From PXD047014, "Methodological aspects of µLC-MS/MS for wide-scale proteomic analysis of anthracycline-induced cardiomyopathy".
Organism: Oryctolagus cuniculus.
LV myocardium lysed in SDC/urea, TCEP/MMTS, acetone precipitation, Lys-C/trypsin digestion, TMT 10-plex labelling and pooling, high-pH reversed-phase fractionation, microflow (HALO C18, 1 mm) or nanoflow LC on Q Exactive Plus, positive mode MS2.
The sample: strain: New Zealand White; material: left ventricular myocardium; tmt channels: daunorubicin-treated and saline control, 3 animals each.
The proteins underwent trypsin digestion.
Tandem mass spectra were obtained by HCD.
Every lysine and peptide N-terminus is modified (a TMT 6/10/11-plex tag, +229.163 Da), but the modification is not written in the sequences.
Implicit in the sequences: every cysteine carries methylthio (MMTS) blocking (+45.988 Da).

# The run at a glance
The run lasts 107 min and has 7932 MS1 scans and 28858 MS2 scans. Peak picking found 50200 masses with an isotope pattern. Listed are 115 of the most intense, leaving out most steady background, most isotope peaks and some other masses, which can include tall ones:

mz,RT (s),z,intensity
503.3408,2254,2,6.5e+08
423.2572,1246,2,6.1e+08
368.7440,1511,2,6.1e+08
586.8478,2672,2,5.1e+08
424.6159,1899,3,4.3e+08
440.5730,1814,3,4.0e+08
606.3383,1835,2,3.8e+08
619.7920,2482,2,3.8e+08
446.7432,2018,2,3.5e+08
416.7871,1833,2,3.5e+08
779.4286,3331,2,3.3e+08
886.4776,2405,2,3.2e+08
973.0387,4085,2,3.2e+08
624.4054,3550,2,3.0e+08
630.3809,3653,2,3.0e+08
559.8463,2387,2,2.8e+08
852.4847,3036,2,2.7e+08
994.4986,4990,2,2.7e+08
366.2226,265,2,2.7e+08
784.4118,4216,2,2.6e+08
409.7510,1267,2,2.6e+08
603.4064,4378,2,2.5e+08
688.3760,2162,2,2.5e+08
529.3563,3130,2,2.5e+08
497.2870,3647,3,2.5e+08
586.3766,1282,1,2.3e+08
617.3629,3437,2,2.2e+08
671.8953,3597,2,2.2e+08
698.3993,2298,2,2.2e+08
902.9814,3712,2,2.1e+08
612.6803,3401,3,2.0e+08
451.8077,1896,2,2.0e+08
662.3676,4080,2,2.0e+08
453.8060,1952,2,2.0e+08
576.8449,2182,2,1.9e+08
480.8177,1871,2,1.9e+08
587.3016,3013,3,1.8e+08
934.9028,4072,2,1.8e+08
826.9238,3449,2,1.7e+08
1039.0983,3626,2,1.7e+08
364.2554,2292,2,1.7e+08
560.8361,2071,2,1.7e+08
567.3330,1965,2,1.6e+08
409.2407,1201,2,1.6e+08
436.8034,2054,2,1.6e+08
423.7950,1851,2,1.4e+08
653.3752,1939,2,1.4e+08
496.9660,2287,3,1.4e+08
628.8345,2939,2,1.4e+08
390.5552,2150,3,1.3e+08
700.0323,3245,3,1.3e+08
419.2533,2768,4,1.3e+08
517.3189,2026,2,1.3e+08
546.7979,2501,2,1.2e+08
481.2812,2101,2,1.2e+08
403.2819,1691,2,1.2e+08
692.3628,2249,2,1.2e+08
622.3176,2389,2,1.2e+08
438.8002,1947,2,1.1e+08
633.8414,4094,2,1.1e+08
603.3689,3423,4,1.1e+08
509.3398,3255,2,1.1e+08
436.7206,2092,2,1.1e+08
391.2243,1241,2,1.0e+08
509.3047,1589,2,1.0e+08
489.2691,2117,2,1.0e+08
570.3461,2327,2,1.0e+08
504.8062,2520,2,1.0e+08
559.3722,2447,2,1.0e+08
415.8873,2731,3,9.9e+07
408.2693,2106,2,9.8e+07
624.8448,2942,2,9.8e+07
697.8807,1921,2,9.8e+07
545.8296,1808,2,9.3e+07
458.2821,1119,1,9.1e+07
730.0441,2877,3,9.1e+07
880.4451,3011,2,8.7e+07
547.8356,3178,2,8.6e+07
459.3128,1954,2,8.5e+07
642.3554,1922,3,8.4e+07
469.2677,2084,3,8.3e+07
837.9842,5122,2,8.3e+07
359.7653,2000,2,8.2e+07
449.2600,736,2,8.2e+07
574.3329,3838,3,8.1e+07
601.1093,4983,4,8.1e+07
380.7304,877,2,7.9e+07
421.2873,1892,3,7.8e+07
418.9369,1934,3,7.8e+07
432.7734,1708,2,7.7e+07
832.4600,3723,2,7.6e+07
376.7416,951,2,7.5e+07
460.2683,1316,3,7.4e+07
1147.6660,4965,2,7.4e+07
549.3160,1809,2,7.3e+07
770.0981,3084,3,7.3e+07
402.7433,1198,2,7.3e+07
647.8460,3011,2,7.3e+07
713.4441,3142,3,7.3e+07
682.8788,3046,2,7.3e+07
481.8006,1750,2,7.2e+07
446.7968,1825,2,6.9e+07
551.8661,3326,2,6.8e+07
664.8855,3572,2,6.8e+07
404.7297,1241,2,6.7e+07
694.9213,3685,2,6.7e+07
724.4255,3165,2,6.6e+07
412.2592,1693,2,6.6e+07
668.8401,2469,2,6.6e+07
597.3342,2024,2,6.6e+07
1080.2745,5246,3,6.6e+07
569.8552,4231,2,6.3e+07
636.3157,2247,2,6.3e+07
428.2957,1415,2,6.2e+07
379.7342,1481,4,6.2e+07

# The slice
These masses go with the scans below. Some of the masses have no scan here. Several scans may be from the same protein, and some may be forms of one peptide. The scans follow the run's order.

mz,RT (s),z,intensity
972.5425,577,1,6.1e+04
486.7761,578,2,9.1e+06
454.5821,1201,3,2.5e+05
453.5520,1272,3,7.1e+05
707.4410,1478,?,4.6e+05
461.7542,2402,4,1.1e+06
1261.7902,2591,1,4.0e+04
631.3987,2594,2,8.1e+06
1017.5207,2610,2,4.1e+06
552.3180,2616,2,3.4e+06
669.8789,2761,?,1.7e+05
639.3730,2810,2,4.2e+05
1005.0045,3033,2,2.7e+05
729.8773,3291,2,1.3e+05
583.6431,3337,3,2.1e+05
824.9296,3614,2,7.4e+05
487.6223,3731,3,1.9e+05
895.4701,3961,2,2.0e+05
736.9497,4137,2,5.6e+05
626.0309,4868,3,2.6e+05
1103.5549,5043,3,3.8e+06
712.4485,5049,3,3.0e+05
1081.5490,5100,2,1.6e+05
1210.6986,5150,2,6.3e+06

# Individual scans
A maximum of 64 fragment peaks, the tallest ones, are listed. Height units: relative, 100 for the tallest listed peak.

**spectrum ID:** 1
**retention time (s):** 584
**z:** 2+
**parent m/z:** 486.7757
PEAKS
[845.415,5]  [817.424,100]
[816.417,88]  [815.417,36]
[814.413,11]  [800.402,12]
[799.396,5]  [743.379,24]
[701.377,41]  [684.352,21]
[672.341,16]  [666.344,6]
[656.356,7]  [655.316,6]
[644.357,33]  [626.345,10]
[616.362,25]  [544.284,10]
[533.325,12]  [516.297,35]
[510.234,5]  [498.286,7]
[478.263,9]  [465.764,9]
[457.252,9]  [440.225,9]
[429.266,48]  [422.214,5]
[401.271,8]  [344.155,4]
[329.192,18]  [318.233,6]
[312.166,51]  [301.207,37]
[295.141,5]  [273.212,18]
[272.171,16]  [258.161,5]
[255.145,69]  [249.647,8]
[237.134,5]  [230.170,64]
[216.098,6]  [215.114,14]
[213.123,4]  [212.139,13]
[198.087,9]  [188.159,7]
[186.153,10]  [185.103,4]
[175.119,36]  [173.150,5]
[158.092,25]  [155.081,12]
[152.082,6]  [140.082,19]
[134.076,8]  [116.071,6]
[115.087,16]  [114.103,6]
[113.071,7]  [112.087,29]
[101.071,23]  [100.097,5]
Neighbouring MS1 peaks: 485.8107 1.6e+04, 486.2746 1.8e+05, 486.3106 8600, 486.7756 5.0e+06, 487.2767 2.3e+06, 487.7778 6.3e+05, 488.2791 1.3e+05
Proposed peptide: AQSQGPR - 99%
Assignments: y1 (175.119), y2 (272.171), y3 (329.192), y4 (457.252), y5 (544.284), y6 (672.341), b1 (301.207), b2 (429.266), b3 (516.297), b4 (644.357), b5 (701.377), y1-NH3 (158.092), y2-NH3 (255.145), y3-NH3 (312.166), y4-NH3 (440.225), y6-NH3 (655.316), b3-H2O (498.286), b4-H2O (626.345), b5-NH3 (684.352), a1 (273.212), a2 (401.271), a4 (616.362), parent-NH3^2+ (478.263), int GP (155.081), int QS-H2O (198.087), int QS (216.098), int QSQ (344.155), Q immonium (101.071), R-NH3 immonium (112.087), cleaved tag (230.170)

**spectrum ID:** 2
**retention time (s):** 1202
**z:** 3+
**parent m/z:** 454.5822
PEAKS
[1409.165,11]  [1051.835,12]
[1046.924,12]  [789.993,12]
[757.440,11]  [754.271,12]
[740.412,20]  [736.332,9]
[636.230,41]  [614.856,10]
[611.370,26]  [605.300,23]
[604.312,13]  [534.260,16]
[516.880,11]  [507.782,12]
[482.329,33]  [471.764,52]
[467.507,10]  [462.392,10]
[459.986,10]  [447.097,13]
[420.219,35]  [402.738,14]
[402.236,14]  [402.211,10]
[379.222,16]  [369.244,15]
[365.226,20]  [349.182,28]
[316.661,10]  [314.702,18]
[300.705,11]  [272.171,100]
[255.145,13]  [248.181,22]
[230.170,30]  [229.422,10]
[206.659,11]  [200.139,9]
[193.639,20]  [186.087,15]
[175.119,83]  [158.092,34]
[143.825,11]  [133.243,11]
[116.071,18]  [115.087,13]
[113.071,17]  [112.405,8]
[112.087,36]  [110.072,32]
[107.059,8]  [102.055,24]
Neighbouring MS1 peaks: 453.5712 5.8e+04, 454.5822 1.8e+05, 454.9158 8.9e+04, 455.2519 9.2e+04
Proposed peptide: RLEEANASSR - 98%
Assignments: y1 (175.119), y3 (349.182), y4 (420.219), y5 (534.260), y6 (605.300), b1^2+ (193.639), b3^2+ (314.702), b4 (757.440), b4^2+ (379.222), b6^2+ (471.764), y1-NH3 (158.092), y4-H2O (402.211), b2-NH3 (482.329), b3-NH3 (611.370), b4-NH3 (740.412), E immonium (102.055), R-NH3 immonium (112.087), cleaved tag (230.170)

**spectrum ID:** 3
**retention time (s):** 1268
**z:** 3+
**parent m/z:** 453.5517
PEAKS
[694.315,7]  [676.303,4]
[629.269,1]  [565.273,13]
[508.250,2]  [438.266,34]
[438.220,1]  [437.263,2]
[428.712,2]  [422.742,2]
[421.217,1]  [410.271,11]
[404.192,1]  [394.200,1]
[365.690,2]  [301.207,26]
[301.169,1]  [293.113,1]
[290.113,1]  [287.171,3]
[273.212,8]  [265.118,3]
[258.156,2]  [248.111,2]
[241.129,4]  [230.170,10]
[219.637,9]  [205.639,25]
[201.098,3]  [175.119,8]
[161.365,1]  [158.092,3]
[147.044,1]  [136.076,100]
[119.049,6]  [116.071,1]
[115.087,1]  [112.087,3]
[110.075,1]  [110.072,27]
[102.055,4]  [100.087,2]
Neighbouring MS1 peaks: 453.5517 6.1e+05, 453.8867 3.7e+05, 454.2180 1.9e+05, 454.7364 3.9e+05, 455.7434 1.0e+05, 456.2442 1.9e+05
Proposed peptide: AHYEGSYM(ox)R - 98%
Assignments: y1 (175.119), y5 (629.269), b1 (301.207), b2 (438.266), b2^2+ (219.637), b3^2+ (301.169), b4^2+ (365.690), b5^2+ (394.200), y1-NH3 (158.092), y2-CH4SO (258.156), y3-CH4SO (421.217), y4-CH4SO (508.250), y5-CH4SO (565.273), y6-CH4SO (694.315), b6-H2O^2+ (428.712), a1 (273.212), a2 (410.271), int YE-CO (265.118), int YE (293.113), E immonium (102.055), H immonium (110.072), R-NH3 immonium (112.087), Y immonium (136.076), cleaved tag (230.170)

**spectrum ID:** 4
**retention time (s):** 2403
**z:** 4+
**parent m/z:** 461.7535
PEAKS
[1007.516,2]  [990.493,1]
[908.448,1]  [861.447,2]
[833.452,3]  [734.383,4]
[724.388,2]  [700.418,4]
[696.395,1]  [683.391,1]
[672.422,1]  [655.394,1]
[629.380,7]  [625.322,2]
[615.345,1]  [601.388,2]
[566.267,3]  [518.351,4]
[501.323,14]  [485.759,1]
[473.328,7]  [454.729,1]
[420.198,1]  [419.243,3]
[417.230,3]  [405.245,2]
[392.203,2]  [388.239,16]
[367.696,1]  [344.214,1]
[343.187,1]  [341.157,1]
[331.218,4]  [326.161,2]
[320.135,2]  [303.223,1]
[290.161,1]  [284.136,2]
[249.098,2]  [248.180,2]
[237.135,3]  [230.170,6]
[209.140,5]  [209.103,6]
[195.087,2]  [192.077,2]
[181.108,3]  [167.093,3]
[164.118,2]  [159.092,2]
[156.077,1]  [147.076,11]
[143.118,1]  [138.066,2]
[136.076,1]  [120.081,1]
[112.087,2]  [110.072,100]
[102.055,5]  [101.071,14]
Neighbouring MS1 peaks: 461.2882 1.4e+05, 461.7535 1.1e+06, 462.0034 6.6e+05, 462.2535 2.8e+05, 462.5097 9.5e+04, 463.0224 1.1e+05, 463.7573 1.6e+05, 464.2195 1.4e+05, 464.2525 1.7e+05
Proposed peptide: TGLQAHVWRPGAGHQ - 99%
Assignments: y1 (147.076), y2 (284.136), y3 (341.157), y6 (566.267), y8 (908.448), y8^2+ (454.729), y9 (1007.516), b1 (331.218), b2 (388.239), b3 (501.323), b4 (629.380), b5 (700.418), b6^2+ (419.243), y9-NH3 (990.493), b5-NH3 (683.391), a1 (303.223), a3 (473.328), a4 (601.388), a5 (672.422), int GH-CO (167.093), int AH-CO (181.108), int GH (195.087), int AH (209.103), int HV-CO (209.140), int HV (237.135), int WR (343.187), int PGAGH (420.198), Q immonium (101.071), H immonium (110.072), R-NH3 immonium (112.087), W immonium (159.092), cleaved tag (230.170)

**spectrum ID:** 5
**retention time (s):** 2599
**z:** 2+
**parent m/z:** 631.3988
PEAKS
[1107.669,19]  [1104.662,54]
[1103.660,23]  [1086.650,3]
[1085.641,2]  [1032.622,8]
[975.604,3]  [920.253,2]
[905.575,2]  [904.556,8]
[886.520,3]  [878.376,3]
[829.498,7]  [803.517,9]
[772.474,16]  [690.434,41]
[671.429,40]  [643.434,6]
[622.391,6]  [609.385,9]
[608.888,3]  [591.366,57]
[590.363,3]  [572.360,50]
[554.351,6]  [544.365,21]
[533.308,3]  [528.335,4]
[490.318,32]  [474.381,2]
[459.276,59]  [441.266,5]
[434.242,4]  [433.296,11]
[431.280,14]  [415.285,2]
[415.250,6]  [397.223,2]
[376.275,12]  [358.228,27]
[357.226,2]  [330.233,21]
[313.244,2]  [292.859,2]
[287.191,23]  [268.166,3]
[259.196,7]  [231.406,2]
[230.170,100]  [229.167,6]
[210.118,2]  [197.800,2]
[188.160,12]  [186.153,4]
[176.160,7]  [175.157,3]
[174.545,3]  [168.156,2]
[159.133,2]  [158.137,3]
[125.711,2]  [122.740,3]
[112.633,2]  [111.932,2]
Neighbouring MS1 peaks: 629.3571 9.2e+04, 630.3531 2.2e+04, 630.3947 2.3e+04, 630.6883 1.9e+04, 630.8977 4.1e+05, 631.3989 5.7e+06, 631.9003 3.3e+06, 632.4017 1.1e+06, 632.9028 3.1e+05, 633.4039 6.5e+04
Proposed peptide: GATIVTGGK - 99%
Assignments: y1 (376.275), y2 (433.296), y3 (490.318), y4 (591.366), y5 (690.434), y6 (803.517), y8 (975.604), b1 (287.191), b2 (358.228), b3 (459.276), b4 (572.360), b5 (671.429), b6 (772.474), b7 (829.498), b8 (886.520), y2-H2O (415.285), b3-H2O (441.266), b4-H2O (554.351), a1 (259.196), a2 (330.233), a3 (431.280), a4 (544.365), a5 (643.434), parent-H2O^2+ (622.391), cleaved tag (230.170)

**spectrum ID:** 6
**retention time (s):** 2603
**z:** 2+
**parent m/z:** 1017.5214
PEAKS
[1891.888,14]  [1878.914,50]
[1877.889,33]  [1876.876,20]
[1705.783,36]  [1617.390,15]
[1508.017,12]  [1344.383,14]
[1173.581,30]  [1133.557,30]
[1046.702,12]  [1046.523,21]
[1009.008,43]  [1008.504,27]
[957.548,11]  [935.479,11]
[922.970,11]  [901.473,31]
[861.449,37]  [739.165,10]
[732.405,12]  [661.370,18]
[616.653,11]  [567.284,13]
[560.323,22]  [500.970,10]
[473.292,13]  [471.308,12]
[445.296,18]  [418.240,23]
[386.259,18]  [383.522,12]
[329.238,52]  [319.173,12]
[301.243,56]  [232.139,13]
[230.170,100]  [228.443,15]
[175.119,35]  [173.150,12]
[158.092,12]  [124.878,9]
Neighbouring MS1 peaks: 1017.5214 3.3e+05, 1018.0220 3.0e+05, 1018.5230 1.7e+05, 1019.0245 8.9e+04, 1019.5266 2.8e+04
Proposed peptide: VGSSTAEGQSPGLSEVSGR - 99%
Assignments: y1 (175.119), y2 (232.139), y3 (319.173), y4 (418.240), y9 (901.473), y12 (1173.581), y18 (1705.783), b1 (329.238), b2 (386.259), b3 (473.292), b4 (560.323), b5 (661.370), b6 (732.405), b7 (861.449), b9 (1046.523), b10 (1133.557), y1-NH3 (158.092), a1 (301.243), a3 (445.296), parent-H2O^2+ (1008.504), parent-NH3^2+ (1009.008), cleaved tag (230.170)

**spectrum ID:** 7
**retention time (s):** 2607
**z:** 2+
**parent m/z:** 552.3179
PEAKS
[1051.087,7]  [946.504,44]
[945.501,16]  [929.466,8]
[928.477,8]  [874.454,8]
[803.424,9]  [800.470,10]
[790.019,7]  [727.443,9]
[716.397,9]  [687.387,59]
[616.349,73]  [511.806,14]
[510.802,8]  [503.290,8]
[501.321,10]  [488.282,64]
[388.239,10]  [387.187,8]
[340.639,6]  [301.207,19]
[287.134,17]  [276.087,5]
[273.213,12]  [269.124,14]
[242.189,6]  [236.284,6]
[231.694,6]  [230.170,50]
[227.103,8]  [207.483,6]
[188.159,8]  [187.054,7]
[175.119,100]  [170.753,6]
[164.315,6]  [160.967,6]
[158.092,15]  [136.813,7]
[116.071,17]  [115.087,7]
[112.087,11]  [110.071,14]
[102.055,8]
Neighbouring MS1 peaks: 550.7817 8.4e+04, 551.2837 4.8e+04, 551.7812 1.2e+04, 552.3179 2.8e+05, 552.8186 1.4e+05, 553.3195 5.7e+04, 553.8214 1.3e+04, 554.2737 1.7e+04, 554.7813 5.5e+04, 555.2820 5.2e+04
Proposed peptide: ASLDAIER - 99%
Assignments: y1 (175.119), y4 (488.282), y6 (716.397), y7 (803.424), b1 (301.207), b2 (388.239), b3 (501.321), b4 (616.349), b5 (687.387), b6 (800.470), y1-NH3 (158.092), y2-NH3 (287.134), a1 (273.213), int SLDA (387.187), E immonium (102.055), R-NH3 immonium (112.087), cleaved tag (230.170)

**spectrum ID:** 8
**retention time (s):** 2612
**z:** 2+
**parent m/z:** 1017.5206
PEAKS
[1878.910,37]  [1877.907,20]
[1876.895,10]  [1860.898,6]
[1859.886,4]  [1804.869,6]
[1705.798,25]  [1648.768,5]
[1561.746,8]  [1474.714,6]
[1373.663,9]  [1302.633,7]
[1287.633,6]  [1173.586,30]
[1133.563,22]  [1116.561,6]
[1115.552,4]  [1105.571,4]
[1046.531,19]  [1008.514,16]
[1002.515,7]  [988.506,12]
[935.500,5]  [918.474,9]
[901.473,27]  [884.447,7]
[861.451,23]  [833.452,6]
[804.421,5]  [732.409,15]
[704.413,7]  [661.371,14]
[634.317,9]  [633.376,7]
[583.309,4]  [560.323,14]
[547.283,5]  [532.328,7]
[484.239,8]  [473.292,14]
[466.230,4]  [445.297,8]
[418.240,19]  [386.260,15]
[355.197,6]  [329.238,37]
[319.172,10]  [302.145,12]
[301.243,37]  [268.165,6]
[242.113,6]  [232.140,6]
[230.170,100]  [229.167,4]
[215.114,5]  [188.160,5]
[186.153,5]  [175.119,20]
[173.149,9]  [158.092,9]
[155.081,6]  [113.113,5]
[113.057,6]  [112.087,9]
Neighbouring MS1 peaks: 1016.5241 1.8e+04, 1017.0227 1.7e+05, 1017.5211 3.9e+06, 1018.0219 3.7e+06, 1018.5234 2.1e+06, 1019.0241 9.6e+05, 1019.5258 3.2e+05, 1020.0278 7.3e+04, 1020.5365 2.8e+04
Same precursor as scan 6 and at about the same time. The peaks in common include that scan's b10, y1, y2, y3, y4, y9, y12 and y18.
Proposed peptide: VGSSTAEGQSPGLSEVSGR - 99%
Assignments: y1 (175.119), y2 (232.140), y3 (319.172), y4 (418.240), y5 (547.283), y6 (634.317), y8 (804.421), y9 (901.473), y10 (988.506), y11 (1116.561), y12 (1173.586), y13 (1302.633), y14 (1373.663), y15 (1474.714), y16 (1561.746), y17 (1648.768), y18 (1705.798), b1 (329.238), b2 (386.260), b3 (473.292), b4 (560.323), b5 (661.371), b6 (732.409), b7 (861.451), b8 (918.474), b9 (1046.531), b10 (1133.563), b12 (1287.633), y1-NH3 (158.092), y2-NH3 (215.114), y3-NH3 (302.145), y9-NH3 (884.447), b10-H2O (1115.552), a1 (301.243), a3 (445.297), a4 (532.328), a5 (633.376), a6 (704.413), a7 (833.452), a10 (1105.571), parent-H2O^2+ (1008.514), int PG (155.081), int SPG (242.113), int PGL (268.165), int SPGL (355.197), int PGLSE (484.239), int PGLSEV (583.309), R-NH3 immonium (112.087), cleaved tag (230.170)

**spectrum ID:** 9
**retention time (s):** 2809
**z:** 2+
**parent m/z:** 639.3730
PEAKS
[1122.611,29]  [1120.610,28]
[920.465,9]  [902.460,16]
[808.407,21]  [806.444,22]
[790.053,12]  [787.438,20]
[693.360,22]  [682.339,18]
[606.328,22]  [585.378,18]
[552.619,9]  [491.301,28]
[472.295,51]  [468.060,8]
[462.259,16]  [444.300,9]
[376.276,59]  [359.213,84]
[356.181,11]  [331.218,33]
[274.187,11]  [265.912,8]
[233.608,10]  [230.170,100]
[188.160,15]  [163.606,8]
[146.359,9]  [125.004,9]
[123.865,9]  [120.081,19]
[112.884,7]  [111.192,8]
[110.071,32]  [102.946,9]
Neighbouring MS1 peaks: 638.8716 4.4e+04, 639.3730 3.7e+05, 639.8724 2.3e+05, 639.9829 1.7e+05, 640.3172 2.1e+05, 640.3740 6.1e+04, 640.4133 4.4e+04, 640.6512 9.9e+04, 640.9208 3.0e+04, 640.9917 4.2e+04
Proposed peptide: EILSDDK - 99%
Assignments: y1 (376.276), y2 (491.301), y3 (606.328), y4 (693.360), y5 (806.444), b1 (359.213), b2 (472.295), b3 (585.378), b5 (787.438), b6 (902.460), a1 (331.218), a2 (444.300), cleaved tag (230.170)

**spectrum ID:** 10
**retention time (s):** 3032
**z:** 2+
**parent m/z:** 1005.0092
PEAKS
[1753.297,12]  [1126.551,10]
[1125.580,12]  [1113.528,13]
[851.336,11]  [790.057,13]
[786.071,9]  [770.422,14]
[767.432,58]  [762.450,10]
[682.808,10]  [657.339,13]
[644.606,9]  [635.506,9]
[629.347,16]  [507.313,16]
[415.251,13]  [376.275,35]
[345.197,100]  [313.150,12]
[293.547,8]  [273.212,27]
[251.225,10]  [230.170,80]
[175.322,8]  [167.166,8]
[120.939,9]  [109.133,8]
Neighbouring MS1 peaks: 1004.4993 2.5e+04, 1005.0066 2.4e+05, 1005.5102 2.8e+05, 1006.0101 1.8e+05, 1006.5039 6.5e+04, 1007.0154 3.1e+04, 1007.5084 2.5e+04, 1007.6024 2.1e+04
Proposed peptide: DPSQIDNNEPYMK - 99%
Assignments: y1 (376.275), y2 (507.313), y4 (767.432), b1 (345.197), b4 (657.339), b5 (770.422), b8 (1113.528), a4 (629.347), int PSQ (313.150), cleaved tag (230.170)

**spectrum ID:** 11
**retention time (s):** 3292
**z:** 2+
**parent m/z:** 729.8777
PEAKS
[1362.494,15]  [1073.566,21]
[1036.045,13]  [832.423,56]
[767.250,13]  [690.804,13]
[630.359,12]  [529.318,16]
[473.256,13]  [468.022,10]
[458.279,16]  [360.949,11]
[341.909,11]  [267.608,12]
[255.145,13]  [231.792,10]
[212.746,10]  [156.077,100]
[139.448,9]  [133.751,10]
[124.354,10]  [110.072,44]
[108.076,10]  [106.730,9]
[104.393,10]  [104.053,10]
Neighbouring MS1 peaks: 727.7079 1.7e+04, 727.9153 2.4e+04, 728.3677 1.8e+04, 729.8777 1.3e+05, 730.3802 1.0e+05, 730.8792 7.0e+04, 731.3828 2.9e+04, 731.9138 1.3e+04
Proposed peptide: DLATSDIQMVH - 99%
Assignments: y1 (156.077), y2 (255.145), b2 (458.279), b3 (529.318), b4 (630.359), b6 (832.423), b8 (1073.566), M immonium (104.053), H immonium (110.072)

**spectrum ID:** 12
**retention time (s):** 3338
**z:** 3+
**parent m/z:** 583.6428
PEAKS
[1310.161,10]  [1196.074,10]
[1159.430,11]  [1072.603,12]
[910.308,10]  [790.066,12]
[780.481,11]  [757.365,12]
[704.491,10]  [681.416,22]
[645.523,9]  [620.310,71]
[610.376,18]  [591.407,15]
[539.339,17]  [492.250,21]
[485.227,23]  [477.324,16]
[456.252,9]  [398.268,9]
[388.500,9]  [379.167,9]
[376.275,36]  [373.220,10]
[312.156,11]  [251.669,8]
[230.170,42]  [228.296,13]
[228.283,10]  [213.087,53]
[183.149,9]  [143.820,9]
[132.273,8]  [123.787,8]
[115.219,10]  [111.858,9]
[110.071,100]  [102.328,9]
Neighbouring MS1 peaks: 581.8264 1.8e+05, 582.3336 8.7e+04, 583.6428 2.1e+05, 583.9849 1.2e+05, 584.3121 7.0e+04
Proposed peptide: CLQHPDVAAYK - 90%
Assignments: y1 (376.275), y2 (539.339), y3 (610.376), y4 (681.416), y5 (780.481), b1 (379.167), b2 (492.250), b3 (620.310), b4 (757.365), b6^2+ (485.227), int PD (213.087), int PDV (312.156), H immonium (110.071), cleaved tag (230.170)

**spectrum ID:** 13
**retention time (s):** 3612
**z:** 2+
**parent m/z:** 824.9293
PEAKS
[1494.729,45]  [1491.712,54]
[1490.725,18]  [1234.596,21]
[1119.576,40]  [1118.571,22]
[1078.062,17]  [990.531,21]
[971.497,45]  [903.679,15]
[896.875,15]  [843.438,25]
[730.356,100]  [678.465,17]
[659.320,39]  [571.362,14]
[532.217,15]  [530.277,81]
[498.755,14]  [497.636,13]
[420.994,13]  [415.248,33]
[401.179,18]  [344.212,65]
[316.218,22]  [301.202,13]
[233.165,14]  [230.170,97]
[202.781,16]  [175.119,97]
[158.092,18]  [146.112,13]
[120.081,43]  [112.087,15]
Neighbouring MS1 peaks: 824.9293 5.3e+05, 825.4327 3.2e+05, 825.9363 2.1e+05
Proposed peptide: NADEAIQFINER - 99%
Assignments: y1 (175.119), y8 (990.531), y9 (1119.576), y10 (1234.596), b1 (344.212), b2 (415.248), b3 (530.277), b4 (659.320), b5 (730.356), b6 (843.438), b7 (971.497), b8 (1118.571), y1-NH3 (158.092), y3-NH3 (401.179), a1 (316.218), R-NH3 immonium (112.087), F immonium (120.081), cleaved tag (230.170)

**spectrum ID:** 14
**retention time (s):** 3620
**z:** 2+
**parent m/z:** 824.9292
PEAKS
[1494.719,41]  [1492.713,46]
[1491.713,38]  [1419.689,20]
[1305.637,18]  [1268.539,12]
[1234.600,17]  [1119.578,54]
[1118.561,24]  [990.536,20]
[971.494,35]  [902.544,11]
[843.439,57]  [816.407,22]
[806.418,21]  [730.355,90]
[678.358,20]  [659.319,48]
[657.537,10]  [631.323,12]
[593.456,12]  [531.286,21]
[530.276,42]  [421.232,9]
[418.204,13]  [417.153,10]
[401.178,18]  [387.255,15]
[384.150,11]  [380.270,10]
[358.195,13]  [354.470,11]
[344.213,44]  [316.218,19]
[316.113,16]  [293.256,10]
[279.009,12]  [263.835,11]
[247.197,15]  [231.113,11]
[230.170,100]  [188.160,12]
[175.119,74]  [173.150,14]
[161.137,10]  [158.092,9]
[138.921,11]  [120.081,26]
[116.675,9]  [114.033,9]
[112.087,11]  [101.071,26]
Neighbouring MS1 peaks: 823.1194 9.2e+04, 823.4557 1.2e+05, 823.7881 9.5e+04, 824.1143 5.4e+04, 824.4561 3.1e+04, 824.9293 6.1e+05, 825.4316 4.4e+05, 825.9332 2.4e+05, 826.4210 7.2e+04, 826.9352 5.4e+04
Same precursor as scan 13 and at about the same time. The peaks in common include that scan's b5, b6, b7, b8, y1, y8, y9 and y10.
Proposed peptide: NADEAIQFINER - 99%
Assignments: y1 (175.119), y3 (418.204), y4 (531.286), y5 (678.358), y6 (806.418), y8 (990.536), y9 (1119.578), y10 (1234.600), y11 (1305.637), b1 (344.213), b3 (530.276), b4 (659.319), b5 (730.355), b6 (843.439), b7 (971.494), b8 (1118.561), y1-NH3 (158.092), y3-NH3 (401.178), a1 (316.218), a2 (387.255), a4 (631.323), parent-NH3^2+ (816.407), int ADE (316.113), Q immonium (101.071), R-NH3 immonium (112.087), F immonium (120.081), cleaved tag (230.170)

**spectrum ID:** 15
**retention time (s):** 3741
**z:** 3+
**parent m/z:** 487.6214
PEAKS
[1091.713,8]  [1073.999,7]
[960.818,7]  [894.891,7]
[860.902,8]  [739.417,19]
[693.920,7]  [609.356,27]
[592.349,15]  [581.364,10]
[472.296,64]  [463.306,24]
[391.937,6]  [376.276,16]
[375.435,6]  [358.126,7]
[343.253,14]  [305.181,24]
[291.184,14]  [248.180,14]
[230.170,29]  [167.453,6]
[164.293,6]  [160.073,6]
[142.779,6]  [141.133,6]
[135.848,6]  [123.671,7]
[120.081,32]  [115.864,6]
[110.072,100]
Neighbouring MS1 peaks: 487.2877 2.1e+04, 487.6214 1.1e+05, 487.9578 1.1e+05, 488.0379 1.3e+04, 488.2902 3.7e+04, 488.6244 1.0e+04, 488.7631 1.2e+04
Proposed peptide: LEHLFESK - 99%
Assignments: y1 (376.276), y2 (463.306), y3 (592.349), y4 (739.417), b1 (343.253), b2 (472.296), b3 (609.356), b3^2+ (305.181), a3 (581.364), H immonium (110.072), F immonium (120.081), cleaved tag (230.170)

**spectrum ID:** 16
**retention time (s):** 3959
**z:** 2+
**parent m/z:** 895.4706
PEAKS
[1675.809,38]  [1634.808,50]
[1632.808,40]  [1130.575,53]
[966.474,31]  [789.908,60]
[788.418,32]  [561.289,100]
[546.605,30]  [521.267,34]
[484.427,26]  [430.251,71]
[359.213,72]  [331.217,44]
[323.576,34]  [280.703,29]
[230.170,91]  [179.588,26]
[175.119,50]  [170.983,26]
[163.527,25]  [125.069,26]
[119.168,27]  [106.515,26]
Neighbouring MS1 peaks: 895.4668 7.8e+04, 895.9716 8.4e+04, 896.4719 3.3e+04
Proposed peptide: EAMVQAEAAAAEITR - 90%
Assignments: y1 (175.119), b1 (359.213), b2 (430.251), b3 (561.289), b5 (788.418), b9 (1130.575), a1 (331.217), cleaved tag (230.170)

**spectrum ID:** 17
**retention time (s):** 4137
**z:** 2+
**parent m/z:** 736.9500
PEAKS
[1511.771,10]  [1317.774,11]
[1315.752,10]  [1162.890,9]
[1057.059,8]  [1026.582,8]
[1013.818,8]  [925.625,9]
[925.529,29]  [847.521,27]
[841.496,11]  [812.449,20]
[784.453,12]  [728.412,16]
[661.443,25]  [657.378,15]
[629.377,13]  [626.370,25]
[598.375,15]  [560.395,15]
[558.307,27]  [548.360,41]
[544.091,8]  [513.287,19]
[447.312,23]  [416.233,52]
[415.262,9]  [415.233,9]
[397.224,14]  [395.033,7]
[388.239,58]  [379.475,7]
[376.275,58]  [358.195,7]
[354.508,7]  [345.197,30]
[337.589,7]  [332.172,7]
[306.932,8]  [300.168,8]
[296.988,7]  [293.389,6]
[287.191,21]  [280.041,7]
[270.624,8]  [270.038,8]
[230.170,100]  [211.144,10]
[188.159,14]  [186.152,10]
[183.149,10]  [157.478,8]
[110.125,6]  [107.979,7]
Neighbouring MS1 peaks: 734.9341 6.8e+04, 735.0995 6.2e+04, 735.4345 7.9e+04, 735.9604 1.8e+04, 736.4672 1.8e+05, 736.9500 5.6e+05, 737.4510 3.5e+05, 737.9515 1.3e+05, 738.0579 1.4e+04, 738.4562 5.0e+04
Proposed peptide: GEPIWLTAK - 99%
Assignments: y1 (376.275), y2 (447.312), y3 (548.360), y4 (661.443), y5 (847.521), b1 (287.191), b2 (416.233), b3 (513.287), b4 (626.370), b5 (812.449), b6 (925.529), b7 (1026.582), y5-H2O^2+ (415.262), a2 (388.239), a4 (598.375), a5 (784.453), int PI-CO (183.149), int PI (211.144), int IW (300.168), int PIW (397.224), cleaved tag (230.170)

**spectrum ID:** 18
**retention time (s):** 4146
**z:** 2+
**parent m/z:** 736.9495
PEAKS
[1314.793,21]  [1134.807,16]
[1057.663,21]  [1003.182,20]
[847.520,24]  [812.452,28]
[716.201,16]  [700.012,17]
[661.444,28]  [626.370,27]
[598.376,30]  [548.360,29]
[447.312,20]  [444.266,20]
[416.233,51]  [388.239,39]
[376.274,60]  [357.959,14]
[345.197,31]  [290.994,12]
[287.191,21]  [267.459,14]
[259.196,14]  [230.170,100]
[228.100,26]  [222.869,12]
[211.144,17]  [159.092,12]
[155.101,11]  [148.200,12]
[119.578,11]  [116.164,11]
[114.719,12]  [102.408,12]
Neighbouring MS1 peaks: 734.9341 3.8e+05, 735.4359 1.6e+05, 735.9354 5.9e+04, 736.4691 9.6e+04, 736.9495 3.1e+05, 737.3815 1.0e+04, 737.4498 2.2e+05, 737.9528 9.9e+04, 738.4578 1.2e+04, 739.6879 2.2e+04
Same precursor as scan 17 and at about the same time. The peaks in common include scan 17's b2, b4, b5, y1, y2, y3, y4 and y5.
Proposed peptide: GEPIWLTAK - 99%
Assignments: y1 (376.274), y2 (447.312), y3 (548.360), y4 (661.444), y5 (847.520), y7 (1057.663), b1 (287.191), b2 (416.233), b4 (626.370), b5 (812.452), a1 (259.196), a2 (388.239), a4 (598.376), int PI (211.144), W immonium (159.092), cleaved tag (230.170)

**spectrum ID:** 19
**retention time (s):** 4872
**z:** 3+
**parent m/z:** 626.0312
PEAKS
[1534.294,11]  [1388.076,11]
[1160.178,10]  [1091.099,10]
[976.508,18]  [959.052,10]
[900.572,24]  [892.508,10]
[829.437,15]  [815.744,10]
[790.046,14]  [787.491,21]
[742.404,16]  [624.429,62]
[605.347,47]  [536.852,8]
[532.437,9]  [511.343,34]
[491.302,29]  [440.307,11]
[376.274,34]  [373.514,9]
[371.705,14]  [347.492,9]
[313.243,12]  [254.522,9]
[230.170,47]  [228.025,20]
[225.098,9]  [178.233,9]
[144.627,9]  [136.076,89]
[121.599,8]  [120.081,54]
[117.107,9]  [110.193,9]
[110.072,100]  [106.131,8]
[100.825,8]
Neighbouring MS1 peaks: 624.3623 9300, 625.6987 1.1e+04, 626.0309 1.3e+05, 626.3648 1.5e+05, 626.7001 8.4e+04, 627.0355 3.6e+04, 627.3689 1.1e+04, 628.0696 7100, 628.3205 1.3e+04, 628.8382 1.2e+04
Proposed peptide: PLALYIFSHNDK - 99%
Assignments: y1 (376.274), y2 (491.302), y3 (605.347), y4 (742.404), y4^2+ (371.705), y5 (829.437), y6 (976.508), b2 (440.307), b3 (511.343), b4 (624.429), b5 (787.491), b6 (900.572), int SH (225.098), H immonium (110.072), F immonium (120.081), Y immonium (136.076), cleaved tag (230.170)

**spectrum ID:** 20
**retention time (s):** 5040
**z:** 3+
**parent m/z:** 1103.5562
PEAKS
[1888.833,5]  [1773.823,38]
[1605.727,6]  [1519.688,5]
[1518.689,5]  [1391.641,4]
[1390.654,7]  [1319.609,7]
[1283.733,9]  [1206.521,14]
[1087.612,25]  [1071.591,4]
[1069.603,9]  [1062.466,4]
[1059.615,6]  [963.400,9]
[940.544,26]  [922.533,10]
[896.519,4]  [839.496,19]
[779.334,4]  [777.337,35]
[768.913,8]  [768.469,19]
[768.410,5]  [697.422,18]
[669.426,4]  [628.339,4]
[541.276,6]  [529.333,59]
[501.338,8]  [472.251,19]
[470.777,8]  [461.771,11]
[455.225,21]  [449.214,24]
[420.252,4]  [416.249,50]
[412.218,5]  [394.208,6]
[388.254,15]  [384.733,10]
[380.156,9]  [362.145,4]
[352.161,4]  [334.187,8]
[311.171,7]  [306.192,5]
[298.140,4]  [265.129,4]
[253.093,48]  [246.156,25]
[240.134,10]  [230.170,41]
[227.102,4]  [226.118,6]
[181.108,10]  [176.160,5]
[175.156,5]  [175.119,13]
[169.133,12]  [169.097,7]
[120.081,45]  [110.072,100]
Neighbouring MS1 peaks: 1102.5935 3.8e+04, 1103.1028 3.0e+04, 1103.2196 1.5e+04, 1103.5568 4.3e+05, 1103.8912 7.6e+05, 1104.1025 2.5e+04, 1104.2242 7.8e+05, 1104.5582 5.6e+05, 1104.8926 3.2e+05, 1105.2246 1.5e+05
Proposed peptide: WLPAAATFPVHDPASGAALGSVADCGVPEAR - 99%
Assignments: y1 (175.119), y2 (246.156), y4 (472.251), y6 (628.339), y7 (777.337), y9 (963.400), y10 (1062.466), y12 (1206.521), y13 (1319.609), y14 (1390.654), y16 (1518.689), y17 (1605.727), y19 (1773.823), b1 (416.249), b2 (529.333), b4 (697.422), b6 (839.496), b7 (940.544), b8 (1087.612), b10 (1283.733), b12^2+ (768.410), y4-NH3 (455.225), b7-H2O (922.533), b8-H2O (1069.603), a1 (388.254), a2 (501.338), a4 (669.426), a8 (1059.615), int PA (169.097), int PE (227.102), int PAA (240.134), int HD (253.093), int PEA (298.140), int PAAA (311.171), int PVH (334.187), int VHD (352.161), int PAAAT (412.218), int PVHD (449.214), H immonium (110.072), F immonium (120.081), cleaved tag (230.170), b12^2+ 13C (768.913), y16 13C (1519.688)

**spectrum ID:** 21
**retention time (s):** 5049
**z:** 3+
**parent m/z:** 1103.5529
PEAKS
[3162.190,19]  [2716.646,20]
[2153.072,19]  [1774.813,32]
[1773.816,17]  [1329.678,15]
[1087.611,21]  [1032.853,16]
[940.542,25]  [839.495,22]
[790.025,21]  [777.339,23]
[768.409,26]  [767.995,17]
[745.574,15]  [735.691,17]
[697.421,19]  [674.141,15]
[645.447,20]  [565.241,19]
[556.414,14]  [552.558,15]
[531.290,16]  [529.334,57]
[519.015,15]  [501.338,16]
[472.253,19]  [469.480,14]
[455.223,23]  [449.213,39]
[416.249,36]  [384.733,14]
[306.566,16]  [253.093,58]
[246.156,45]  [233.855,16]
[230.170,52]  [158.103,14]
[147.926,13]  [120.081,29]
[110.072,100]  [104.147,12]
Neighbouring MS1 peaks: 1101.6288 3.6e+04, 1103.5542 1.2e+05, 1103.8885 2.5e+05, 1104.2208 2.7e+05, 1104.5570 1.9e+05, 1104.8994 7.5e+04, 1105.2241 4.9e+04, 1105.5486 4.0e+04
The same precursor as scan 20 and at about the same time. Recurring here: that scan's b6, b7, b8, b12^2+, y2, y4, y7 and y19.
Proposed peptide: WLPAAATFPVHDPASGAALGSVADCGVPEAR - 90%
Assignments: y2 (246.156), y4 (472.253), y7 (777.339), y19 (1773.816), b1 (416.249), b2 (529.334), b4 (697.421), b6 (839.495), b7 (940.542), b8 (1087.611), b12^2+ (768.409), y4-NH3 (455.223), a2 (501.338), int HD (253.093), int PVHD (449.213), H immonium (110.072), F immonium (120.081), cleaved tag (230.170), y19 13C (1774.813)

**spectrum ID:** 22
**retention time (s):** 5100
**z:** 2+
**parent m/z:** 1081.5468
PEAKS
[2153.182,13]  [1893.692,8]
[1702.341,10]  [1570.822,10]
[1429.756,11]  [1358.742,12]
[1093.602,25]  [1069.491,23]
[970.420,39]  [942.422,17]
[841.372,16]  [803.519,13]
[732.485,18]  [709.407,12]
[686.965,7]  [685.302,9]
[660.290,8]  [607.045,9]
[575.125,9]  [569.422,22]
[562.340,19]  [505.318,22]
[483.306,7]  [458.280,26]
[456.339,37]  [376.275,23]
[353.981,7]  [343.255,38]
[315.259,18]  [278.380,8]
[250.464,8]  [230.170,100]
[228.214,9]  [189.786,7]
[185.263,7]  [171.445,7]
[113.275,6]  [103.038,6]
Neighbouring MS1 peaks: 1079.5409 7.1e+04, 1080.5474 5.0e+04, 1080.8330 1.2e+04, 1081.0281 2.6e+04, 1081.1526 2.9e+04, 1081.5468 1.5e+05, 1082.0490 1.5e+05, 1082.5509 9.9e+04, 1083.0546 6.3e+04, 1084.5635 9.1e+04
Proposed peptide: IDCFSEVPTSVFGEK - 99%
Assignments: y1 (376.275), y2 (505.318), y3 (562.340), y4 (709.407), y8 (1093.602), b1 (343.255), b2 (458.280), b5 (841.372), b6 (970.420), b7 (1069.491), a1 (315.259), a6 (942.422), cleaved tag (230.170)

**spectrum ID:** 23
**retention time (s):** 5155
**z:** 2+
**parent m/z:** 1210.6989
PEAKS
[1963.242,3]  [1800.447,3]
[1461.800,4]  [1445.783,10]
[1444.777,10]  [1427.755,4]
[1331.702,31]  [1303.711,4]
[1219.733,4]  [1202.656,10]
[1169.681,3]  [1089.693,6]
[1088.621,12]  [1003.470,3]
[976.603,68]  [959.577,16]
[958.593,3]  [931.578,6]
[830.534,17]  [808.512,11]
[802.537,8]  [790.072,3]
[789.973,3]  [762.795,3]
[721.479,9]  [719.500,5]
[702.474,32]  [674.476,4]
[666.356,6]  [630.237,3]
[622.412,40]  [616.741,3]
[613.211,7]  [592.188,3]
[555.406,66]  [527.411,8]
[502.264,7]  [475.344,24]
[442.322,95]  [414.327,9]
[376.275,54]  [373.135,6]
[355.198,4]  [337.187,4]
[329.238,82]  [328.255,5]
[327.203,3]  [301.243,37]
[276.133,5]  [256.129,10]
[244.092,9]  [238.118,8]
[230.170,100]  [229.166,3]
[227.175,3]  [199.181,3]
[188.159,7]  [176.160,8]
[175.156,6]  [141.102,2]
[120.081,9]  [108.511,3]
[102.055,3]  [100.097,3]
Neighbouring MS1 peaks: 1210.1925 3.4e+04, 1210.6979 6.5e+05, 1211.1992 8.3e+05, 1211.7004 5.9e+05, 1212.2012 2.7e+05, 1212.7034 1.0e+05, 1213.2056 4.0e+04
Proposed peptide: VLIFQEENEIPASVFVK - 99%
Assignments: y1 (376.275), y2 (475.344), y3 (622.412), y4 (721.479), y5 (808.512), y7 (976.603), y8 (1089.693), b1 (329.238), b2 (442.322), b3 (555.406), b4 (702.474), b5 (830.534), b6 (959.577), b7 (1088.621), b8 (1202.656), b9 (1331.702), b10 (1444.777), y7-H2O (958.593), b10-NH3 (1427.755), a1 (301.243), a2 (414.327), a3 (527.411), a4 (674.476), a5 (802.537), a6 (931.578), a9 (1303.711), int LI-CO (199.181), int LI (227.175), int PAS-H2O (238.118), int EN (244.092), int PAS (256.129), int FQ (276.133), int PASV (355.198), int EEN (373.135), int PASVF (502.264), E immonium (102.055), F immonium (120.081), cleaved tag (230.170), b10 13C (1445.783)

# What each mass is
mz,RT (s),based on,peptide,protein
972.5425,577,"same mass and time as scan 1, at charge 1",AQSQGPR,SYNPO2L
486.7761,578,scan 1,AQSQGPR,SYNPO2L
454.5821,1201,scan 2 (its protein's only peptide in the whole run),RLEEANASSR,PCNT (rests on one peptide)
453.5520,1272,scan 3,AHYEGSYM(ox)R,CAVIN2
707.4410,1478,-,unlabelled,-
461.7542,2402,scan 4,TGLQAHVWRPGAGHQ,SYNPO2L
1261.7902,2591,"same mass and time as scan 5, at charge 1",GATIVTGGK,ALDH5A1
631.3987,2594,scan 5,GATIVTGGK,ALDH5A1
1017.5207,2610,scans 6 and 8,VGSSTAEGQSPGLSEVSGR,SYNPO2L
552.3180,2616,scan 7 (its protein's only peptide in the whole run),ASLDAIER,CPT1B (rests on one peptide)
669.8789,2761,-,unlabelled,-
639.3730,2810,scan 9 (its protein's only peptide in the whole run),EILSDDK,CLASP1 (rests on one peptide)
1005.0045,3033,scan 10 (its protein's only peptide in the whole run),DPSQIDNNEPYMK,EIF3I (rests on one peptide)
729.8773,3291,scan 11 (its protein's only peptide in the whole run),DLATSDIQMVH,SGCA (rests on one peptide)
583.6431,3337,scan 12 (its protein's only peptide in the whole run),CLQHPDVAAYK,CTNNA1 (rests on one peptide)
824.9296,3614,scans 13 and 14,NADEAIQFINER,ALDH3A2
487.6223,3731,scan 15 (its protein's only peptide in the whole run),LEHLFESK,FHOD3 (rests on one peptide)
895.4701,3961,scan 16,EAMVQAEAAAAEITR,NOP56
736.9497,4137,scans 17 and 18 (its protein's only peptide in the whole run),GEPIWLTAK,ENPP1 (rests on one peptide)
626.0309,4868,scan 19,PLALYIFSHNDK,ALDH3A2
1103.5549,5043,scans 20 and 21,WLPAAATFPVHDPASGAALGSVADCGVPEAR,ALDH5A1
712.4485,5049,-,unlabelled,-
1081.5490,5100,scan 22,IDCFSEVPTSVFGEK,NOP56
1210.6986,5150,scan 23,VLIFQEENEIPASVFVK,CAVIN2

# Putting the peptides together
- Scans 1, 4, 6 and 8: 3 peptides of Synaptopodin 2 like (SYNPO2L, G1U7W2). These scans cover residues 135-153, 598-604 and 730-744 of its 744 residues.
- Scans 3 and 23: 2 peptides of Caveolae associated protein 2 (CAVIN2, G1TEA3). These scans cover residues 157-173 and 392-400 of its 424 residues.
- Scans 5, 20 and 21: 2 peptides of Succinate-semialdehyde dehydrogenase (ALDH5A1, G1SIY9). These scans cover residues 56-86 and 390-398 of its 522 residues.
- Scans 13, 14 and 19: 2 peptides of Aldehyde dehydrogenase (ALDH3A2, A0A5F9D390). These scans cover residues 344-355 and 358-369 of its 507 residues.
- Scans 16 and 22: 2 peptides of Nucleolar protein 56 (NOP56, G1T8F7). These scans cover residues 382-396 and 423-437 of its 594 residues.